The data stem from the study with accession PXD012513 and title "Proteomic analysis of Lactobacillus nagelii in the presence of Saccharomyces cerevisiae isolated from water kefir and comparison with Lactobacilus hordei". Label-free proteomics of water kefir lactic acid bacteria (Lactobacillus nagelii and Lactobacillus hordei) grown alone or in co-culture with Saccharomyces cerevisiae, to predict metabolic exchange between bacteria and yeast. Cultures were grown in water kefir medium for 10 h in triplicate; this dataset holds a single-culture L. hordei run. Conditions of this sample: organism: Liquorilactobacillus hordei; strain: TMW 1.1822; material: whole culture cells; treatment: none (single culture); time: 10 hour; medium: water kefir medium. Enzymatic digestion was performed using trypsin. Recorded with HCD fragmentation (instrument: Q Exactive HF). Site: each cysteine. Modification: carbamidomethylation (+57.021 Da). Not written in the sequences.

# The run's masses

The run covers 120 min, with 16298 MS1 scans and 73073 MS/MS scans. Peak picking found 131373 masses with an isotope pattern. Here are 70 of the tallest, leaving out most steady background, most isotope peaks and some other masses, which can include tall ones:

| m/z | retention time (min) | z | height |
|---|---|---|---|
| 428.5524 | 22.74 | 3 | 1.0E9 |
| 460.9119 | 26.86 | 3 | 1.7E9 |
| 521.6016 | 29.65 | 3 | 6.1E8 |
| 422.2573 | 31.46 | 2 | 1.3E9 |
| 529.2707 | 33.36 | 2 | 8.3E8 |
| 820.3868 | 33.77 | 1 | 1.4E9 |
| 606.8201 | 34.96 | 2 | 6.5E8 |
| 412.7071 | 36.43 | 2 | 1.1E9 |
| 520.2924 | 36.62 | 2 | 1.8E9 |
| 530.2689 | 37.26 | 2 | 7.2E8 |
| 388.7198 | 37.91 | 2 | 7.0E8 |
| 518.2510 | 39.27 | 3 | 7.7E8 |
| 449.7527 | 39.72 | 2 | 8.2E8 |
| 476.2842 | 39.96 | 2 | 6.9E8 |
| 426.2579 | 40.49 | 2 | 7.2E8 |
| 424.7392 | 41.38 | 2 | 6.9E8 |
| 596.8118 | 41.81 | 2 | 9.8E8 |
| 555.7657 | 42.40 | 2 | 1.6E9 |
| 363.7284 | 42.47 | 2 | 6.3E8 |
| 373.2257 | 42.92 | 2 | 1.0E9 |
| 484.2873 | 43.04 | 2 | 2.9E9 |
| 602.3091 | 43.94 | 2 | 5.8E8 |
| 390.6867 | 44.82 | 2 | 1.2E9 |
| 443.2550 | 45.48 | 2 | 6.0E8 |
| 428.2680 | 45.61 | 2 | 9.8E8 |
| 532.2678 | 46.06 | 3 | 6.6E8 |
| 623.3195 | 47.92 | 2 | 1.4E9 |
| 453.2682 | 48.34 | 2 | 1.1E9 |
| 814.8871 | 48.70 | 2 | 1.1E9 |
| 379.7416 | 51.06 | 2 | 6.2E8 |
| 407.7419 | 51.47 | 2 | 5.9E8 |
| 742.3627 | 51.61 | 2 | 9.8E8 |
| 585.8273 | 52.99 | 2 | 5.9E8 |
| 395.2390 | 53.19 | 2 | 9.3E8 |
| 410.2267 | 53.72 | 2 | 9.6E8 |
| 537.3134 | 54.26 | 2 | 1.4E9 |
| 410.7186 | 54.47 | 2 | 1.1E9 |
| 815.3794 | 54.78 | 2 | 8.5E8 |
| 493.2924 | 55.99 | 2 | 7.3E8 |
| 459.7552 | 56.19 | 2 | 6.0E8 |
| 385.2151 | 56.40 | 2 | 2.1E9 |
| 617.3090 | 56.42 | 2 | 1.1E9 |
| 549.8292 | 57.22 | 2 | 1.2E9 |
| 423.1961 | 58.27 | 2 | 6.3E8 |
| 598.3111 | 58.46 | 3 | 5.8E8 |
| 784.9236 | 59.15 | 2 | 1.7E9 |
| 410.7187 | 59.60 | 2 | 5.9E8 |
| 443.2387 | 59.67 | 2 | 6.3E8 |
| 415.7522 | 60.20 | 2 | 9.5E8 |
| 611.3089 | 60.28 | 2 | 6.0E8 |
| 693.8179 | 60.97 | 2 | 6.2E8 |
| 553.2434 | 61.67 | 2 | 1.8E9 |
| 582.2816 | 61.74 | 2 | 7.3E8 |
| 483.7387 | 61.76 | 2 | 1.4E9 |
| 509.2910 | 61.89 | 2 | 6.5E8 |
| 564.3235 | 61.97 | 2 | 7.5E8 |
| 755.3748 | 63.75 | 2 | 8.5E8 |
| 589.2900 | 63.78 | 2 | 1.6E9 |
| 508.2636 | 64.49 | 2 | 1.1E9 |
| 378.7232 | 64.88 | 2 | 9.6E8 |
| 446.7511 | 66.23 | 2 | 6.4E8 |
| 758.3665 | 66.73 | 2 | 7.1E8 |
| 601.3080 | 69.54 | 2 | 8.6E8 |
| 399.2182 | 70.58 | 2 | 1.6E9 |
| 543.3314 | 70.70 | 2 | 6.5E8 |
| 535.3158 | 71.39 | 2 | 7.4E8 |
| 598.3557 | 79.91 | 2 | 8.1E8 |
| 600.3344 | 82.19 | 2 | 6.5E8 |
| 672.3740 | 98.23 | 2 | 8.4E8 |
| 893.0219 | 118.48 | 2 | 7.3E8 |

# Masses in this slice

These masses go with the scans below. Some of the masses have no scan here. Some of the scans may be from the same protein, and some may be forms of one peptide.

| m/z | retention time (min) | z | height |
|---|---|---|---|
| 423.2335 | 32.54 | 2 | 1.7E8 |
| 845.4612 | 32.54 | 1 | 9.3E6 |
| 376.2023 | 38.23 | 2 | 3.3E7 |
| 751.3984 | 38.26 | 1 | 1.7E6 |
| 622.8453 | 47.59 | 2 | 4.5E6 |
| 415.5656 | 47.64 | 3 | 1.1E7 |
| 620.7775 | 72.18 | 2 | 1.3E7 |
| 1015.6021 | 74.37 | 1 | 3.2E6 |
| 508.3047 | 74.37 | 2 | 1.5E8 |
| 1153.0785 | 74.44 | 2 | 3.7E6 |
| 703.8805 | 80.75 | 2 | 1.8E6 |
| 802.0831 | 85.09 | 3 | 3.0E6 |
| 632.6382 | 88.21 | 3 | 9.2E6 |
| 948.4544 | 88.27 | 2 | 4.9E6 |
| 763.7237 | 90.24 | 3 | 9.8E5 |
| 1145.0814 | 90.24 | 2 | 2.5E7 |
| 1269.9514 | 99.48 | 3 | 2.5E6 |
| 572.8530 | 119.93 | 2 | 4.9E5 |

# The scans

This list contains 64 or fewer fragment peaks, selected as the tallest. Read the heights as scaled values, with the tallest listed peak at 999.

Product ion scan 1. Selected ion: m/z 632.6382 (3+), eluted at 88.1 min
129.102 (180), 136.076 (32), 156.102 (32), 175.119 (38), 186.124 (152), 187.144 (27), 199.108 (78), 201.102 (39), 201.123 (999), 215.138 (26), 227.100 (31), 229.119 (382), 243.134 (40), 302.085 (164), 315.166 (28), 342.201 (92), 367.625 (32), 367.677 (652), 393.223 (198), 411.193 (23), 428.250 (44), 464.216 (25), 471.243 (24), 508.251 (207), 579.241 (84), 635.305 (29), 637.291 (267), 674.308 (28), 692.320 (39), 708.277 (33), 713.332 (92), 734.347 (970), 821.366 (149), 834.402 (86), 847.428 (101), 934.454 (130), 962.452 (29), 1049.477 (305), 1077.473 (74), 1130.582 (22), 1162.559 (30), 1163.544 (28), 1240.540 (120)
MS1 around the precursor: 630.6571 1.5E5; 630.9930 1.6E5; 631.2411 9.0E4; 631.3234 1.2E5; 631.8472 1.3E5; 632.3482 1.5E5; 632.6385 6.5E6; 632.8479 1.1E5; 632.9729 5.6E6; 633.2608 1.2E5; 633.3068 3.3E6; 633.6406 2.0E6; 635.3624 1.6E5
Possible peptides: {"DILEGKYDDLPEDAFR": "99%"}
Protein: ATP synthase subunit beta (atpD, A0A3S6QPJ3, Liquorilactobacillus hordei)
Assignments: 175.119: y1; 393.223: y3; 508.251: y4; 637.291: y5; 734.347: y6; 367.677: y6++; 847.428: y7; 962.452: y8; 1077.473: y9; 1240.540: y10; 713.332: y12++; 834.402: y14++; 229.119: b2; 342.201: b3; 471.243: b4; 934.454: b8; 1049.477: b9; 1162.559: b10; 201.123: a2; 186.124: internal-GK; 199.108: internal-PE-CO; 215.138: internal-LE-CO; 227.100: internal-PE; 243.134: internal-LE; 315.166: internal-EGK; 428.250: internal-LEGK; 464.216: internal-GKYD; 136.076: imm(Y)

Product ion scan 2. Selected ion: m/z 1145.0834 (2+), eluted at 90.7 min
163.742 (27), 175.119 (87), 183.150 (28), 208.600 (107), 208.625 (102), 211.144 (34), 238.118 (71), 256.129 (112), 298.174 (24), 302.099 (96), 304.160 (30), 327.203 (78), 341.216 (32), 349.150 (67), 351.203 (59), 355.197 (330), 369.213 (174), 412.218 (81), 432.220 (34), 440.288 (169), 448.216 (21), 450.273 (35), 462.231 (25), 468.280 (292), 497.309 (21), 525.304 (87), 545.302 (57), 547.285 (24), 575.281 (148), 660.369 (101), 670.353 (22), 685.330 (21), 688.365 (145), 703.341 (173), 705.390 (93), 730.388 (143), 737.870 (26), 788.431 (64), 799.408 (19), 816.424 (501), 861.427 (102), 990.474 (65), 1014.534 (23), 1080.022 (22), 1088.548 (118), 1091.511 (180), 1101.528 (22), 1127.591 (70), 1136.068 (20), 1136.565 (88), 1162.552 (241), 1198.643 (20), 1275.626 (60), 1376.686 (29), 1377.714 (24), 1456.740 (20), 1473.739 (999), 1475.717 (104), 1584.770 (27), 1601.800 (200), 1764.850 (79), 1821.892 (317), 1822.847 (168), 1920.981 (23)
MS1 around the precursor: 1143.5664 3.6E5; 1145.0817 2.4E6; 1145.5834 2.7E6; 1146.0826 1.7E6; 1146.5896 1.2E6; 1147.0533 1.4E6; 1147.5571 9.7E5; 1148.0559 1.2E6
Possible peptides: {"IPSAVGYQPTLATEMGQLQER": "99%"}
Protein: ATP synthase subunit beta (atpD, A0A3S6QPJ3, Liquorilactobacillus hordei)
Assignments: 175.119: y1; 304.160: y2; 432.220: y3; 545.302: y4; 730.388: y6; 861.427: y7; 990.474: y8; 1091.511: y9; 1162.552: y10; 1275.626: y11; 1376.686: y12; 1473.739: y13; 1601.800: y14; 1764.850: y15; 1821.892: y16; 1920.981: y17; 1088.548: y20++; 211.144: b2; 298.174: b3; 369.213: b4; 468.280: b5; 525.304: b6; 688.365: b7; 816.424: b8; 1014.534: b10; 1127.591: b11; 1198.643: b12; 1584.770: y14-NH3; 1080.022: y20-NH3++; 351.203: b4-H2O; 450.273: b5-H2O; 670.353: b7-H2O; 799.408: b8-NH3; 183.150: a2; 341.216: a4; 440.288: a5; 497.309: a6; 660.369: a7; 788.431: a8; 1136.068: precursor-H2O++; 1136.565: precursor-NH3++; 238.118: internal-PSA-H2O; 256.129: internal-PSA; 349.150: internal-GYQ; 355.197: internal-PSAV; 412.218: internal-PSAVG; 448.216: internal-VGYQ; 575.281: internal-PSAVGY

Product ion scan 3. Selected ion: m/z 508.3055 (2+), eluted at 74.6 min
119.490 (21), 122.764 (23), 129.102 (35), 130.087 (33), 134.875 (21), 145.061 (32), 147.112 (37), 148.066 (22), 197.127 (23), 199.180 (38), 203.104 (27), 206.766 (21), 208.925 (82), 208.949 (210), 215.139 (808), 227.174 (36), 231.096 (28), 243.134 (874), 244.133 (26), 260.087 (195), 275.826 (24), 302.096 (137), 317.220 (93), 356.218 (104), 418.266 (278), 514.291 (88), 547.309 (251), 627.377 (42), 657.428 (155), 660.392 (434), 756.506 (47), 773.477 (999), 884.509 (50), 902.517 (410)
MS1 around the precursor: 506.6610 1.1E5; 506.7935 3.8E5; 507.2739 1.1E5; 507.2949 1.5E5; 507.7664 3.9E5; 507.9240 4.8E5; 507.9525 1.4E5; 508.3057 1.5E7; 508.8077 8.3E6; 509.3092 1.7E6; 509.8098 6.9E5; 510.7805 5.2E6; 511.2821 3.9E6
Possible peptides: {"IEILETGIK": "99%"}
Protein: ATP synthase subunit beta (atpD, A0A3S6QPJ3, Liquorilactobacillus hordei)
Assignments: 147.112: y1; 317.220: y3; 418.266: y4; 547.309: y5; 660.392: y6; 773.477: y7; 902.517: y8; 243.134: b2; 356.218: b3; 129.102: y1-H2O; 130.087: y1-NH3; 884.509: y8-H2O; 215.139: a2; 199.180: internal-IL-CO; 203.104: internal-ET-CO; 227.174: internal-IL; 231.096: internal-ET

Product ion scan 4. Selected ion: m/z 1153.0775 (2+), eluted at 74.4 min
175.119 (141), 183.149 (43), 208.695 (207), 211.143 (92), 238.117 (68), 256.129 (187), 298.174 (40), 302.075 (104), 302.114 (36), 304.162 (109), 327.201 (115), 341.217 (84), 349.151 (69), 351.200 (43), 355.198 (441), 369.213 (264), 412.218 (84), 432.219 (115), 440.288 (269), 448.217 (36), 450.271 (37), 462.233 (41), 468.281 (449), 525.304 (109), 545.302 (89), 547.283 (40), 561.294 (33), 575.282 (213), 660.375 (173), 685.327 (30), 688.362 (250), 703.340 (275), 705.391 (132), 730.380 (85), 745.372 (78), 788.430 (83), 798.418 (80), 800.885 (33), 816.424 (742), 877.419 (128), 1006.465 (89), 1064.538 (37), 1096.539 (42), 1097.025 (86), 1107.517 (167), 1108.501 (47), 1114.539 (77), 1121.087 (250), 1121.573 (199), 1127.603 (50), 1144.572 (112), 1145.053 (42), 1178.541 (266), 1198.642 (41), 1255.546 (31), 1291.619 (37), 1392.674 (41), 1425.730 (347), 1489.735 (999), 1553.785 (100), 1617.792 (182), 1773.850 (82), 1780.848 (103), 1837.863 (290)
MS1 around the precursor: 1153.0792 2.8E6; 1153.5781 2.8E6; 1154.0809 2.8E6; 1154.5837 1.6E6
Compared with scan 2, this peptide measures about 15.99 Da heavier. Shared peaks include scan 2's b8, b11, b12, y1, y2, y3, y4 and y6. Shifted by that mass: scan 2's y7 to 877.419, y8 to 1006.465, y9 to 1107.517, y10 to 1178.541, y11 to 1291.619.
Possible peptides: {"IPSAVGYQPTLATEM[Oxidation]GQLQER": "99%"}
Protein: ATP synthase subunit beta (atpD, A0A3S6QPJ3, Liquorilactobacillus hordei)
Assignments: 175.119: y1; 304.162: y2; 432.219: y3; 545.302: y4; 730.380: y6; 877.419: y7; 1006.465: y8; 1107.517: y9; 1178.541: y10; 1291.619: y11; 1392.674: y12; 1489.735: y13; 745.372: y13++; 1617.792: y14; 1780.848: y15; 1837.863: y16; 1096.539: y20++; 211.143: b2; 298.174: b3; 369.213: b4; 468.281: b5; 525.304: b6; 688.362: b7; 816.424: b8; 1127.603: b11; 1198.642: b12; 1425.730: y13-CH4SO; 1553.785: y14-CH4SO; 800.885: y14-NH3++; 1064.538: y20-CH4SO++; 351.200: b4-H2O; 450.271: b5-H2O; 798.418: b8-H2O; 183.149: a2; 341.217: a4; 440.288: a5; 660.375: a7; 788.430: a8; 1144.572: precursor-NH3++; 238.117: internal-PSA-H2O; 256.129: internal-PSA; 349.151: internal-GYQ; 355.198: internal-PSAV; 412.218: internal-PSAVG; 448.217: internal-VGYQ; 575.282: internal-PSAVGY

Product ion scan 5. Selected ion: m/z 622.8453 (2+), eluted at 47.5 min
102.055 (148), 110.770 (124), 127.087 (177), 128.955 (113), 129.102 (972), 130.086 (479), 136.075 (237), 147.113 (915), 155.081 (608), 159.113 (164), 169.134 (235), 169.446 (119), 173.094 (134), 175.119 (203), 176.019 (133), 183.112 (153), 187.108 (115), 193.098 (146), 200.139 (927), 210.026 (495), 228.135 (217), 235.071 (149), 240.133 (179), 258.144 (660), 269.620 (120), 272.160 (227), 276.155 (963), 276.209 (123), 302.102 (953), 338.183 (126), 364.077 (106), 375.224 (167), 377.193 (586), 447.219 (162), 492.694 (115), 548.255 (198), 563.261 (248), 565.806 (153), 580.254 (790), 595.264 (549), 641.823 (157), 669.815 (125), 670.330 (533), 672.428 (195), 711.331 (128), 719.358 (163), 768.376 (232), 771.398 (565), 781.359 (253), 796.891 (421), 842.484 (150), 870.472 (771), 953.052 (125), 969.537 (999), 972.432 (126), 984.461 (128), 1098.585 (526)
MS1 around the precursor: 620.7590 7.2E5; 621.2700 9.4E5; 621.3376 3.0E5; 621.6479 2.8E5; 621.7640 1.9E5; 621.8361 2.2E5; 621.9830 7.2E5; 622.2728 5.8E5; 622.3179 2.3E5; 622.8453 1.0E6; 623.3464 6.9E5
Possible peptides: {"SVGRIEEVVEK": "99%"}
Protein: ATP synthase subunit beta (atpD, A0A3S6QPJ3, Liquorilactobacillus hordei)
Assignments: 147.113: y1; 276.155: y2; 375.224: y3; 187.108: b2; 771.398: b7; 870.472: b8; 969.537: b9; 1098.585: b10; 129.102: y1-H2O; 130.086: y1-NH3; 258.144: y2-H2O; 377.193: b7-H2O++; 159.113: a2; 102.055: imm(E)

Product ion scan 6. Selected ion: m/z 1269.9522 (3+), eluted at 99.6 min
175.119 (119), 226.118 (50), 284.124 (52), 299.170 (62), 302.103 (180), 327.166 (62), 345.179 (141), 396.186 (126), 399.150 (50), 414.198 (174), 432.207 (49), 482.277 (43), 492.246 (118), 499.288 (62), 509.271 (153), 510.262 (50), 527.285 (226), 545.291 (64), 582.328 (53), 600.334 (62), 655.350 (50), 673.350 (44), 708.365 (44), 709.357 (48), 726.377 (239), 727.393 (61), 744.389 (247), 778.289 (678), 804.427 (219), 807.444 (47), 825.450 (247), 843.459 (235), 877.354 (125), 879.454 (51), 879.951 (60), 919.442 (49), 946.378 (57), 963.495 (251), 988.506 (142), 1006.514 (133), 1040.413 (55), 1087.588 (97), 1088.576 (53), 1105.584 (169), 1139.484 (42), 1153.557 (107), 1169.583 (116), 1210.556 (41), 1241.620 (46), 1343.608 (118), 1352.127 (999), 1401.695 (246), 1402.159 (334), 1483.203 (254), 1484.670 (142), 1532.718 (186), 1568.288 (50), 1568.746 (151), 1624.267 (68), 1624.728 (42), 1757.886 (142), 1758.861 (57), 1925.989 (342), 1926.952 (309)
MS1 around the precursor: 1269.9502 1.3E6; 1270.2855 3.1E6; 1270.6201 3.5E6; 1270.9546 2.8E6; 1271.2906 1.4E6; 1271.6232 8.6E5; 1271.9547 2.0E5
Possible peptides: {"GSVTSIQAVYVPADDYTDPAPATTFAHLDATTNLER": "90%"}
Protein: ATP synthase subunit beta (atpD, A0A3S6QPJ3, Liquorilactobacillus hordei)
Assignments: 175.119: y1; 804.427: y7; 919.442: y8; 1169.583: y10; 1757.886: y16; 879.454: y16++; 1925.989: y18; 963.495: y18++; 1210.556: y22++; 1352.127: y25++; 1483.203: y27++; 1532.718: y28++; 345.179: b4; 432.207: b5; 545.291: b6; 673.350: b7; 744.389: b8; 843.459: b9; 1006.514: b10; 1105.584: b11; 1343.608: y25-NH3++; 226.118: b3-H2O; 327.166: b4-H2O; 414.198: b5-H2O; 527.285: b6-H2O; 655.350: b7-H2O; 726.377: b8-H2O; 825.450: b9-H2O; 988.506: b10-H2O; 1087.588: b11-H2O; 1088.576: b11-NH3; 284.124: internal-PAD; 299.170: internal-QAV; 399.150: internal-PADD; 879.951: y16++ 13C

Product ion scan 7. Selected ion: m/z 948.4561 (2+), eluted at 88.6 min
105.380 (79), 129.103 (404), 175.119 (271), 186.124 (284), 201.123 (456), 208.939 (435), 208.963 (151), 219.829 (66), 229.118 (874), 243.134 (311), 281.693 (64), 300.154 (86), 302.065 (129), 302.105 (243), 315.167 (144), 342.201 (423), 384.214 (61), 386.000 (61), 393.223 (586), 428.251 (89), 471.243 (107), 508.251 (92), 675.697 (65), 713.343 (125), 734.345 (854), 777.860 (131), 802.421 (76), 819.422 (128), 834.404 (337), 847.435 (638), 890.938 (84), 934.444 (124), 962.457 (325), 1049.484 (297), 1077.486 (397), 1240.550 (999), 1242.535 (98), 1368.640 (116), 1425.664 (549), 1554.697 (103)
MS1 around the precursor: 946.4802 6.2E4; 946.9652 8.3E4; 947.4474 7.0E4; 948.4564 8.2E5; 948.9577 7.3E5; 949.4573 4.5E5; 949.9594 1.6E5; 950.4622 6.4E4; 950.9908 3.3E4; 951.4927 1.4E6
The same neutral mass as scan 1, in a different charge state. The peaks in common include that scan's y4, y6, y7, y8, y9, y10, y12++ and y14++.
Possible peptides: {"DILEGKYDDLPEDAFR": "99%"}
Protein: ATP synthase subunit beta (atpD, A0A3S6QPJ3, Liquorilactobacillus hordei)
Assignments: 175.119: y1; 393.223: y3; 508.251: y4; 734.345: y6; 847.435: y7; 962.457: y8; 1077.486: y9; 1240.550: y10; 1368.640: y11; 1425.664: y12; 713.343: y12++; 1554.697: y13; 777.860: y13++; 834.404: y14++; 890.938: y15++; 229.118: b2; 342.201: b3; 471.243: b4; 819.422: b7; 934.444: b8; 1049.484: b9; 201.123: a2; 186.124: internal-GK; 243.134: internal-LE; 300.154: internal-LEG; 315.167: internal-EGK; 428.251: internal-LEGK

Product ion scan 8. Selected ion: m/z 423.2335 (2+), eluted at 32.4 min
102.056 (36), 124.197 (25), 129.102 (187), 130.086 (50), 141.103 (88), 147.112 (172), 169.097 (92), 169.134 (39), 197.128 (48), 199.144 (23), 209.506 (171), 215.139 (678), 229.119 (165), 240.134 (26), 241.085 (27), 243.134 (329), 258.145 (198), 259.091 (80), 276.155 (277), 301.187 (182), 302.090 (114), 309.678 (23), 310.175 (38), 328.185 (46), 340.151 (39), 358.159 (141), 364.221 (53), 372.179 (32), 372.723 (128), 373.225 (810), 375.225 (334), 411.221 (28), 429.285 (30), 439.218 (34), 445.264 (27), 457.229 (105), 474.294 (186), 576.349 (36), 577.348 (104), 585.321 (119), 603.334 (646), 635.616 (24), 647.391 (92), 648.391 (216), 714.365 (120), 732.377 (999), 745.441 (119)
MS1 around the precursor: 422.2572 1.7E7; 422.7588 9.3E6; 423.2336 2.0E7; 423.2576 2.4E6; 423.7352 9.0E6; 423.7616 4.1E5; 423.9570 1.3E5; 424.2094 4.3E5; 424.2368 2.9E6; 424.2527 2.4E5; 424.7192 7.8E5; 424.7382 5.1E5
Relative to scan 5, this peptide measures about 399.22 Da lighter. The peaks in common include scan 5's y1, y2 and y3. Moved by the same mass: that scan's b7 to 372.179 (b3 here).
Possible peptides: {"IEEVVEK": "99%"}
Protein: ATP synthase subunit beta (atpD, A0A3S6QPJ3, Liquorilactobacillus hordei) (or a close relative)
Assignments: 147.112: y1; 276.155: y2; 375.225: y3; 474.294: y4; 603.334: y5; 732.377: y6; 243.134: b2; 372.179: b3; 129.102: y1-H2O; 130.086: y1-NH3; 258.145: y2-H2O; 585.321: y5-H2O; 714.365: y6-H2O; 215.139: a2; 199.144: internal-VV; 229.119: internal-EV; 259.091: internal-EE; 310.175: internal-EVV-H2O; 328.185: internal-EVV; 340.151: internal-EEV-H2O; 358.159: internal-EEV; 457.229: internal-EEVV; 102.056: imm(E)
Probable second peptide in the scan: VPAFKPGK [z=2] - 197.128: b2; 301.187: y3; 429.285: y4; 576.349: y5; 647.391: y6

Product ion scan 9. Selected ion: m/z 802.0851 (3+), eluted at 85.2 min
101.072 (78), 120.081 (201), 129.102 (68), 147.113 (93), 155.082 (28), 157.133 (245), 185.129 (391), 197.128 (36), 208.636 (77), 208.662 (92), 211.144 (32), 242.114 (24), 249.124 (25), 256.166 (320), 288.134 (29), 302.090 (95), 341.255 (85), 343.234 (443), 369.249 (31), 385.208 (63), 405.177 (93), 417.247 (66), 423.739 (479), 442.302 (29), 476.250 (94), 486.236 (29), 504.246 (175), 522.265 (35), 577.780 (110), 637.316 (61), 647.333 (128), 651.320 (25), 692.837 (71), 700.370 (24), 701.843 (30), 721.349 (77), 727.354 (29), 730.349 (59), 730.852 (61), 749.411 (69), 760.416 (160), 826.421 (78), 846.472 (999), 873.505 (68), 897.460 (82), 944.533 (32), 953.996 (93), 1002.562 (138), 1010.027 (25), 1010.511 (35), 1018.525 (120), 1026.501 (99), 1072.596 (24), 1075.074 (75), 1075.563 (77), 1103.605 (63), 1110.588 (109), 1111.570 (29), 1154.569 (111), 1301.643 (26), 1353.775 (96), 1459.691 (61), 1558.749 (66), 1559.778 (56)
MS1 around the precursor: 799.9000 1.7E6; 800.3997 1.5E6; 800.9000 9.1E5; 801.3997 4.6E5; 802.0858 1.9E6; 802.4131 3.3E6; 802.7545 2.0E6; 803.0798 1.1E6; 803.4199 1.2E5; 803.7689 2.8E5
Possible peptides: {"LSQNFHVAEQFTGVPGSYVPVK": "99%"}
Protein: ATP synthase subunit beta (atpD, A0A3S6QPJ3, Liquorilactobacillus hordei)
Assignments: 147.113: y1; 343.234: y3; 442.302: y4; 749.411: y7; 846.472: y8; 423.739: y8++; 1002.562: y10; 1103.605: y11; 727.354: b6; 826.421: b7; 897.460: b8; 1026.501: b9; 1154.569: b10; 577.780: b10++; 1301.643: b11; 651.320: b11++; 701.843: b12++; 1459.691: b13; 730.349: b13++; 1558.749: b14; 129.102: y1-H2O; 692.837: b12-H2O++; 721.349: b13-H2O++; 155.082: internal-PG; 197.128: internal-VP; 242.114: internal-PGS; 249.124: internal-FT; 405.177: internal-EQF; 504.246: internal-PGSYV; 101.072: imm(Q); 120.081: imm(F); 730.852: b13++ 13C

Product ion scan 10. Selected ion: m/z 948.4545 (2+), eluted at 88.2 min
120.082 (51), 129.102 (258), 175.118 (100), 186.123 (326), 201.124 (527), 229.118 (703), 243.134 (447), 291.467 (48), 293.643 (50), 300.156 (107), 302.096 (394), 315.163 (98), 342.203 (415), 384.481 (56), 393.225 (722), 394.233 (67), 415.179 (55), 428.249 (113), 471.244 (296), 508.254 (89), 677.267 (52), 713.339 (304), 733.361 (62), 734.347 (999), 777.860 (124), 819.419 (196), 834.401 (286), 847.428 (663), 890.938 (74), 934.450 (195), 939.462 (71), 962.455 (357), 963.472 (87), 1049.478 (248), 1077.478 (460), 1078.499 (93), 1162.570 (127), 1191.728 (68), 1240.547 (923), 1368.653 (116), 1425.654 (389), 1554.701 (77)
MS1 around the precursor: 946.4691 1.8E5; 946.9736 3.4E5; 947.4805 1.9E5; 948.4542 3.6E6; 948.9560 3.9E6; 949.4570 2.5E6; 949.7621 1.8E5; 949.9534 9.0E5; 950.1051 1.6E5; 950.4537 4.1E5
The same neutral mass as scan 1, at another charge and at about the same time. Shared peaks include that scan's y4, y6, y7, y8, y9, y10, y12++ and y14++.
Possible peptides: {"DILEGKYDDLPEDAFR": "99%"}
Protein: ATP synthase subunit beta (atpD, A0A3S6QPJ3, Liquorilactobacillus hordei)
Assignments: 175.118: y1; 393.225: y3; 508.254: y4; 734.347: y6; 847.428: y7; 962.455: y8; 1077.478: y9; 1240.547: y10; 1368.653: y11; 1425.654: y12; 713.339: y12++; 1554.701: y13; 777.860: y13++; 834.401: y14++; 890.938: y15++; 229.118: b2; 342.203: b3; 471.244: b4; 819.419: b7; 934.450: b8; 1049.478: b9; 1162.570: b10; 201.124: a2; 939.462: precursor-H2O++; 186.123: internal-GK; 243.134: internal-LE; 300.156: internal-LEG; 315.163: internal-EGK; 428.249: internal-LEGK; 120.082: imm(F)

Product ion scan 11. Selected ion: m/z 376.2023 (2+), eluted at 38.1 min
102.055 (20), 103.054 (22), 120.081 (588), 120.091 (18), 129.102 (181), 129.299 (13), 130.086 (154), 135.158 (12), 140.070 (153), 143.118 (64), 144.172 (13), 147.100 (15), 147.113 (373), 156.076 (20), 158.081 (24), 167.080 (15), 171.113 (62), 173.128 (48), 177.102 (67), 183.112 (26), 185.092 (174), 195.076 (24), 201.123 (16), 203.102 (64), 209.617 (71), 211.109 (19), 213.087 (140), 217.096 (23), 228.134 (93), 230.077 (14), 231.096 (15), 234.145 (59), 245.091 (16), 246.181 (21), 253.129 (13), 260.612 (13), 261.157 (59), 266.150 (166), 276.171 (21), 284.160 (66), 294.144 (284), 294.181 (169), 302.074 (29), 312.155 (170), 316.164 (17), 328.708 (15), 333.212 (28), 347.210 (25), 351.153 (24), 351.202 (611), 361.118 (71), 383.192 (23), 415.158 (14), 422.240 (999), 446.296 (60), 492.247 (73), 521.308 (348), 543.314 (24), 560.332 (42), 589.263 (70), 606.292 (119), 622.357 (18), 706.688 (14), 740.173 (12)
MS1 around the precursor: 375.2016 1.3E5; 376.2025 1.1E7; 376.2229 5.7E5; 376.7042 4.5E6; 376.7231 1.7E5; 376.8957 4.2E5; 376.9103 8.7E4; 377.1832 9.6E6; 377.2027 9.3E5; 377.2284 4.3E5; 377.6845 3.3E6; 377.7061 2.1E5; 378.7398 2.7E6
Possible peptides: {"ETVAGFK": "99%"}
Protein: ATP synthase subunit beta (atpD, A0A3S6QPJ3, Liquorilactobacillus hordei)
Assignments: 147.113: y1; 294.181: y2; 351.202: y3; 422.240: y4; 521.308: y5; 261.157: y5++; 622.357: y6; 231.096: b2; 129.102: y1-H2O; 130.086: y1-NH3; 276.171: y2-H2O; 213.087: b2-H2O; 312.155: b3-H2O; 383.192: b4-H2O; 102.055: a1; 203.102: a2; 143.118: internal-VA-CO; 171.113: internal-VA; 173.128: internal-TV-CO; 183.112: internal-TV-H2O; 201.123: internal-TV; 228.134: internal-VAG; 120.081: imm(F)

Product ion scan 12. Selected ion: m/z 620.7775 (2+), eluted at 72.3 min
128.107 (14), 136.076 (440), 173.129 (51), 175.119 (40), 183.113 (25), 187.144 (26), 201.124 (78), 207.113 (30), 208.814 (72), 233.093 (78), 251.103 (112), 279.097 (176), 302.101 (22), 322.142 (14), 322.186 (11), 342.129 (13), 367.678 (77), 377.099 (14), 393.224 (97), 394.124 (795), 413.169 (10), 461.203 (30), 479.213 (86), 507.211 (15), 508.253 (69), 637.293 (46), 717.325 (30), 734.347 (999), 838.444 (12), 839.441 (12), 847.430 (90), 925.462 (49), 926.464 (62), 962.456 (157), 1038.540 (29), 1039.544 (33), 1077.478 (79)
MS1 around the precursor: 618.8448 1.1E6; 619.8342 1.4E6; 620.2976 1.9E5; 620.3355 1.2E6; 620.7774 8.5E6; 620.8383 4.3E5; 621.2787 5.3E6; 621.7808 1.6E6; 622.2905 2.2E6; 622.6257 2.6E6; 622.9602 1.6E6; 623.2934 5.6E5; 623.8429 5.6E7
Against scan 1, this peptide measures about 655.35 Da lighter. The peaks in common include scan 1's y3, y4, y5, y6, y6++, y7, y8 and y9. Moved by the same mass: scan 1's b8 to 279.097 (b2 here), b9 to 394.124 (b3 here), b10 to 507.211 (b4 here).
Possible peptides: {"YDDLPEDAFR": "99%"}
Protein: ATP synthase subunit beta (atpD, A0A3S6QPJ3, Liquorilactobacillus hordei)
Assignments: 175.119: y1; 322.186: y2; 393.224: y3; 508.253: y4; 637.293: y5; 734.347: y6; 367.678: y6++; 847.430: y7; 962.456: y8; 1077.478: y9; 279.097: b2; 394.124: b3; 507.211: b4; 717.325: y6-NH3; 251.103: a2; 479.213: a4; 342.129: internal-PED; 413.169: internal-PEDA; 136.076: imm(Y)

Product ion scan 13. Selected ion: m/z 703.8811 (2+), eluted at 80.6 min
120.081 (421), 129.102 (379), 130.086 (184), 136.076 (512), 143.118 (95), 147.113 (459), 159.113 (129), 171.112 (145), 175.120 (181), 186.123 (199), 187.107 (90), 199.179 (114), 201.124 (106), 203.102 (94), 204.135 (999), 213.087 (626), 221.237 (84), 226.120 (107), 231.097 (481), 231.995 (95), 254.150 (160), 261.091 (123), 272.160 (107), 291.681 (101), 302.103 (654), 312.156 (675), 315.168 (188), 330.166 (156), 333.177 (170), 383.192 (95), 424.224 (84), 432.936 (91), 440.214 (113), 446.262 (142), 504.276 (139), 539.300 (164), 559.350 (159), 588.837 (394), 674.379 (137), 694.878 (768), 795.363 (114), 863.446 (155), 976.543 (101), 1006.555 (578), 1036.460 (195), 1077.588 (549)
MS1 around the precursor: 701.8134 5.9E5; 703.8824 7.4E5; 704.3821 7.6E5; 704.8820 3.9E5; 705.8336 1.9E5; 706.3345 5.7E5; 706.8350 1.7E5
Compared with scan 11, this peptide measures about 655.36 Da heavier. The peaks in common include scan 11's b2 and y1. Shifted by that mass, divided by the ion's charge: that scan's y3 to 1006.555 (y9 here), y4 to 1077.588 (y10 here), y5++ to 588.837 (y11++ here).
Possible peptides: {"ETVAGFKDILEGK": "99%"}
Protein: ATP synthase subunit beta (atpD, A0A3S6QPJ3, Liquorilactobacillus hordei)
Assignments: 147.113: y1; 204.135: y2; 333.177: y3; 446.262: y4; 559.350: y5; 674.379: y6; 1006.555: y9; 1077.588: y10; 539.300: y10++; 588.837: y11++; 231.097: b2; 330.166: b3; 129.102: y1-H2O; 130.086: y1-NH3; 186.123: y2-H2O; 187.107: y2-NH3; 315.168: y3-H2O; 213.087: b2-H2O; 312.156: b3-H2O; 383.192: b4-H2O; 440.214: b5-H2O; 203.102: a2; 694.878: precursor-H2O++; 143.118: internal-VA-CO; 171.112: internal-VA; 201.124: internal-TV; 254.150: internal-TVA-H2O; 272.160: internal-TVA; 120.081: imm(F)

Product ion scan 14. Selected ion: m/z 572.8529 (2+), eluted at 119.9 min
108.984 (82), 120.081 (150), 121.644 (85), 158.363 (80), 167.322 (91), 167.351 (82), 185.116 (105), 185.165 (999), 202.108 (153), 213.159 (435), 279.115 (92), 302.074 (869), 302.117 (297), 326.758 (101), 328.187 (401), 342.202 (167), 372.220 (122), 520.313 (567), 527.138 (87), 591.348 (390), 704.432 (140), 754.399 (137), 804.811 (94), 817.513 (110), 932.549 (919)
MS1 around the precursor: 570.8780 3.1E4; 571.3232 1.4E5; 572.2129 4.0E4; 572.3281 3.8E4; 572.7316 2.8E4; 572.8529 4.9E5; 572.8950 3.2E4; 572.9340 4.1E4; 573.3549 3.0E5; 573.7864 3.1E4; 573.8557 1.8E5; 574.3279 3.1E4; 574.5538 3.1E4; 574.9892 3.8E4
Possible peptides: {"VIDLLAPYIK": "99%"}
Protein: ATP synthase subunit beta (atpD, A0A3S6QPJ3, Liquorilactobacillus hordei)
Assignments: 520.313: y4; 591.348: y5; 704.432: y6; 817.513: y7; 932.549: y8; 213.159: b2; 328.187: b3; 185.165: a2; 342.202: internal-IDL

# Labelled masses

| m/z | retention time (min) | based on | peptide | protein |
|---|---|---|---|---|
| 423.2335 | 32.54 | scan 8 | IEEVVEK | atpD (or a close relative) |
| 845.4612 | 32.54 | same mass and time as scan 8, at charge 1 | IEEVVEK | atpD (or a close relative) |
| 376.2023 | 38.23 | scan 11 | ETVAGFK | atpD |
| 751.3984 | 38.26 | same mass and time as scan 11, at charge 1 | ETVAGFK | atpD |
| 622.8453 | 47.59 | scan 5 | SVGRIEEVVEK | atpD |
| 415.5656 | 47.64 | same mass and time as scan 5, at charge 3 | SVGRIEEVVEK | atpD |
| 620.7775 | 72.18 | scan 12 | YDDLPEDAFR | atpD |
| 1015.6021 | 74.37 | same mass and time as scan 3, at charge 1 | IEILETGIK | atpD |
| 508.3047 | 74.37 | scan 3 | IEILETGIK | atpD |
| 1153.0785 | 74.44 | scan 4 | IPSAVGYQPTLATEM[Oxidation]GQLQER | atpD |
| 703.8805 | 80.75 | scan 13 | ETVAGFKDILEGK | atpD |
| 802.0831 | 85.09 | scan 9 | LSQNFHVAEQFTGVPGSYVPVK | atpD |
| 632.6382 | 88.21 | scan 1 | DILEGKYDDLPEDAFR | atpD |
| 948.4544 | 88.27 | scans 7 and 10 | DILEGKYDDLPEDAFR | atpD |
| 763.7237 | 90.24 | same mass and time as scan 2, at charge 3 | IPSAVGYQPTLATEMGQLQER | atpD |
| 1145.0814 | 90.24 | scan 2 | IPSAVGYQPTLATEMGQLQER | atpD |
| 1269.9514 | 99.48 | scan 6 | GSVTSIQAVYVPADDYTDPAPATTFAHLDATTNLER | atpD |
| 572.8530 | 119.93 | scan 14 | VIDLLAPYIK | atpD |

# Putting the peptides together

- Scans 1, 2, 3, 4, 5, 6, 7, 8, 9, 10, 11, 12, 13 and 14: 11 peptides of ATP synthase subunit beta (atpD, A0A3S6QPJ3, Liquorilactobacillus hordei). These scans cover residues 127-145, 266-286, 293-328 and 405-460 of its 467 residues. 1 of the peptides could also come from a close relative.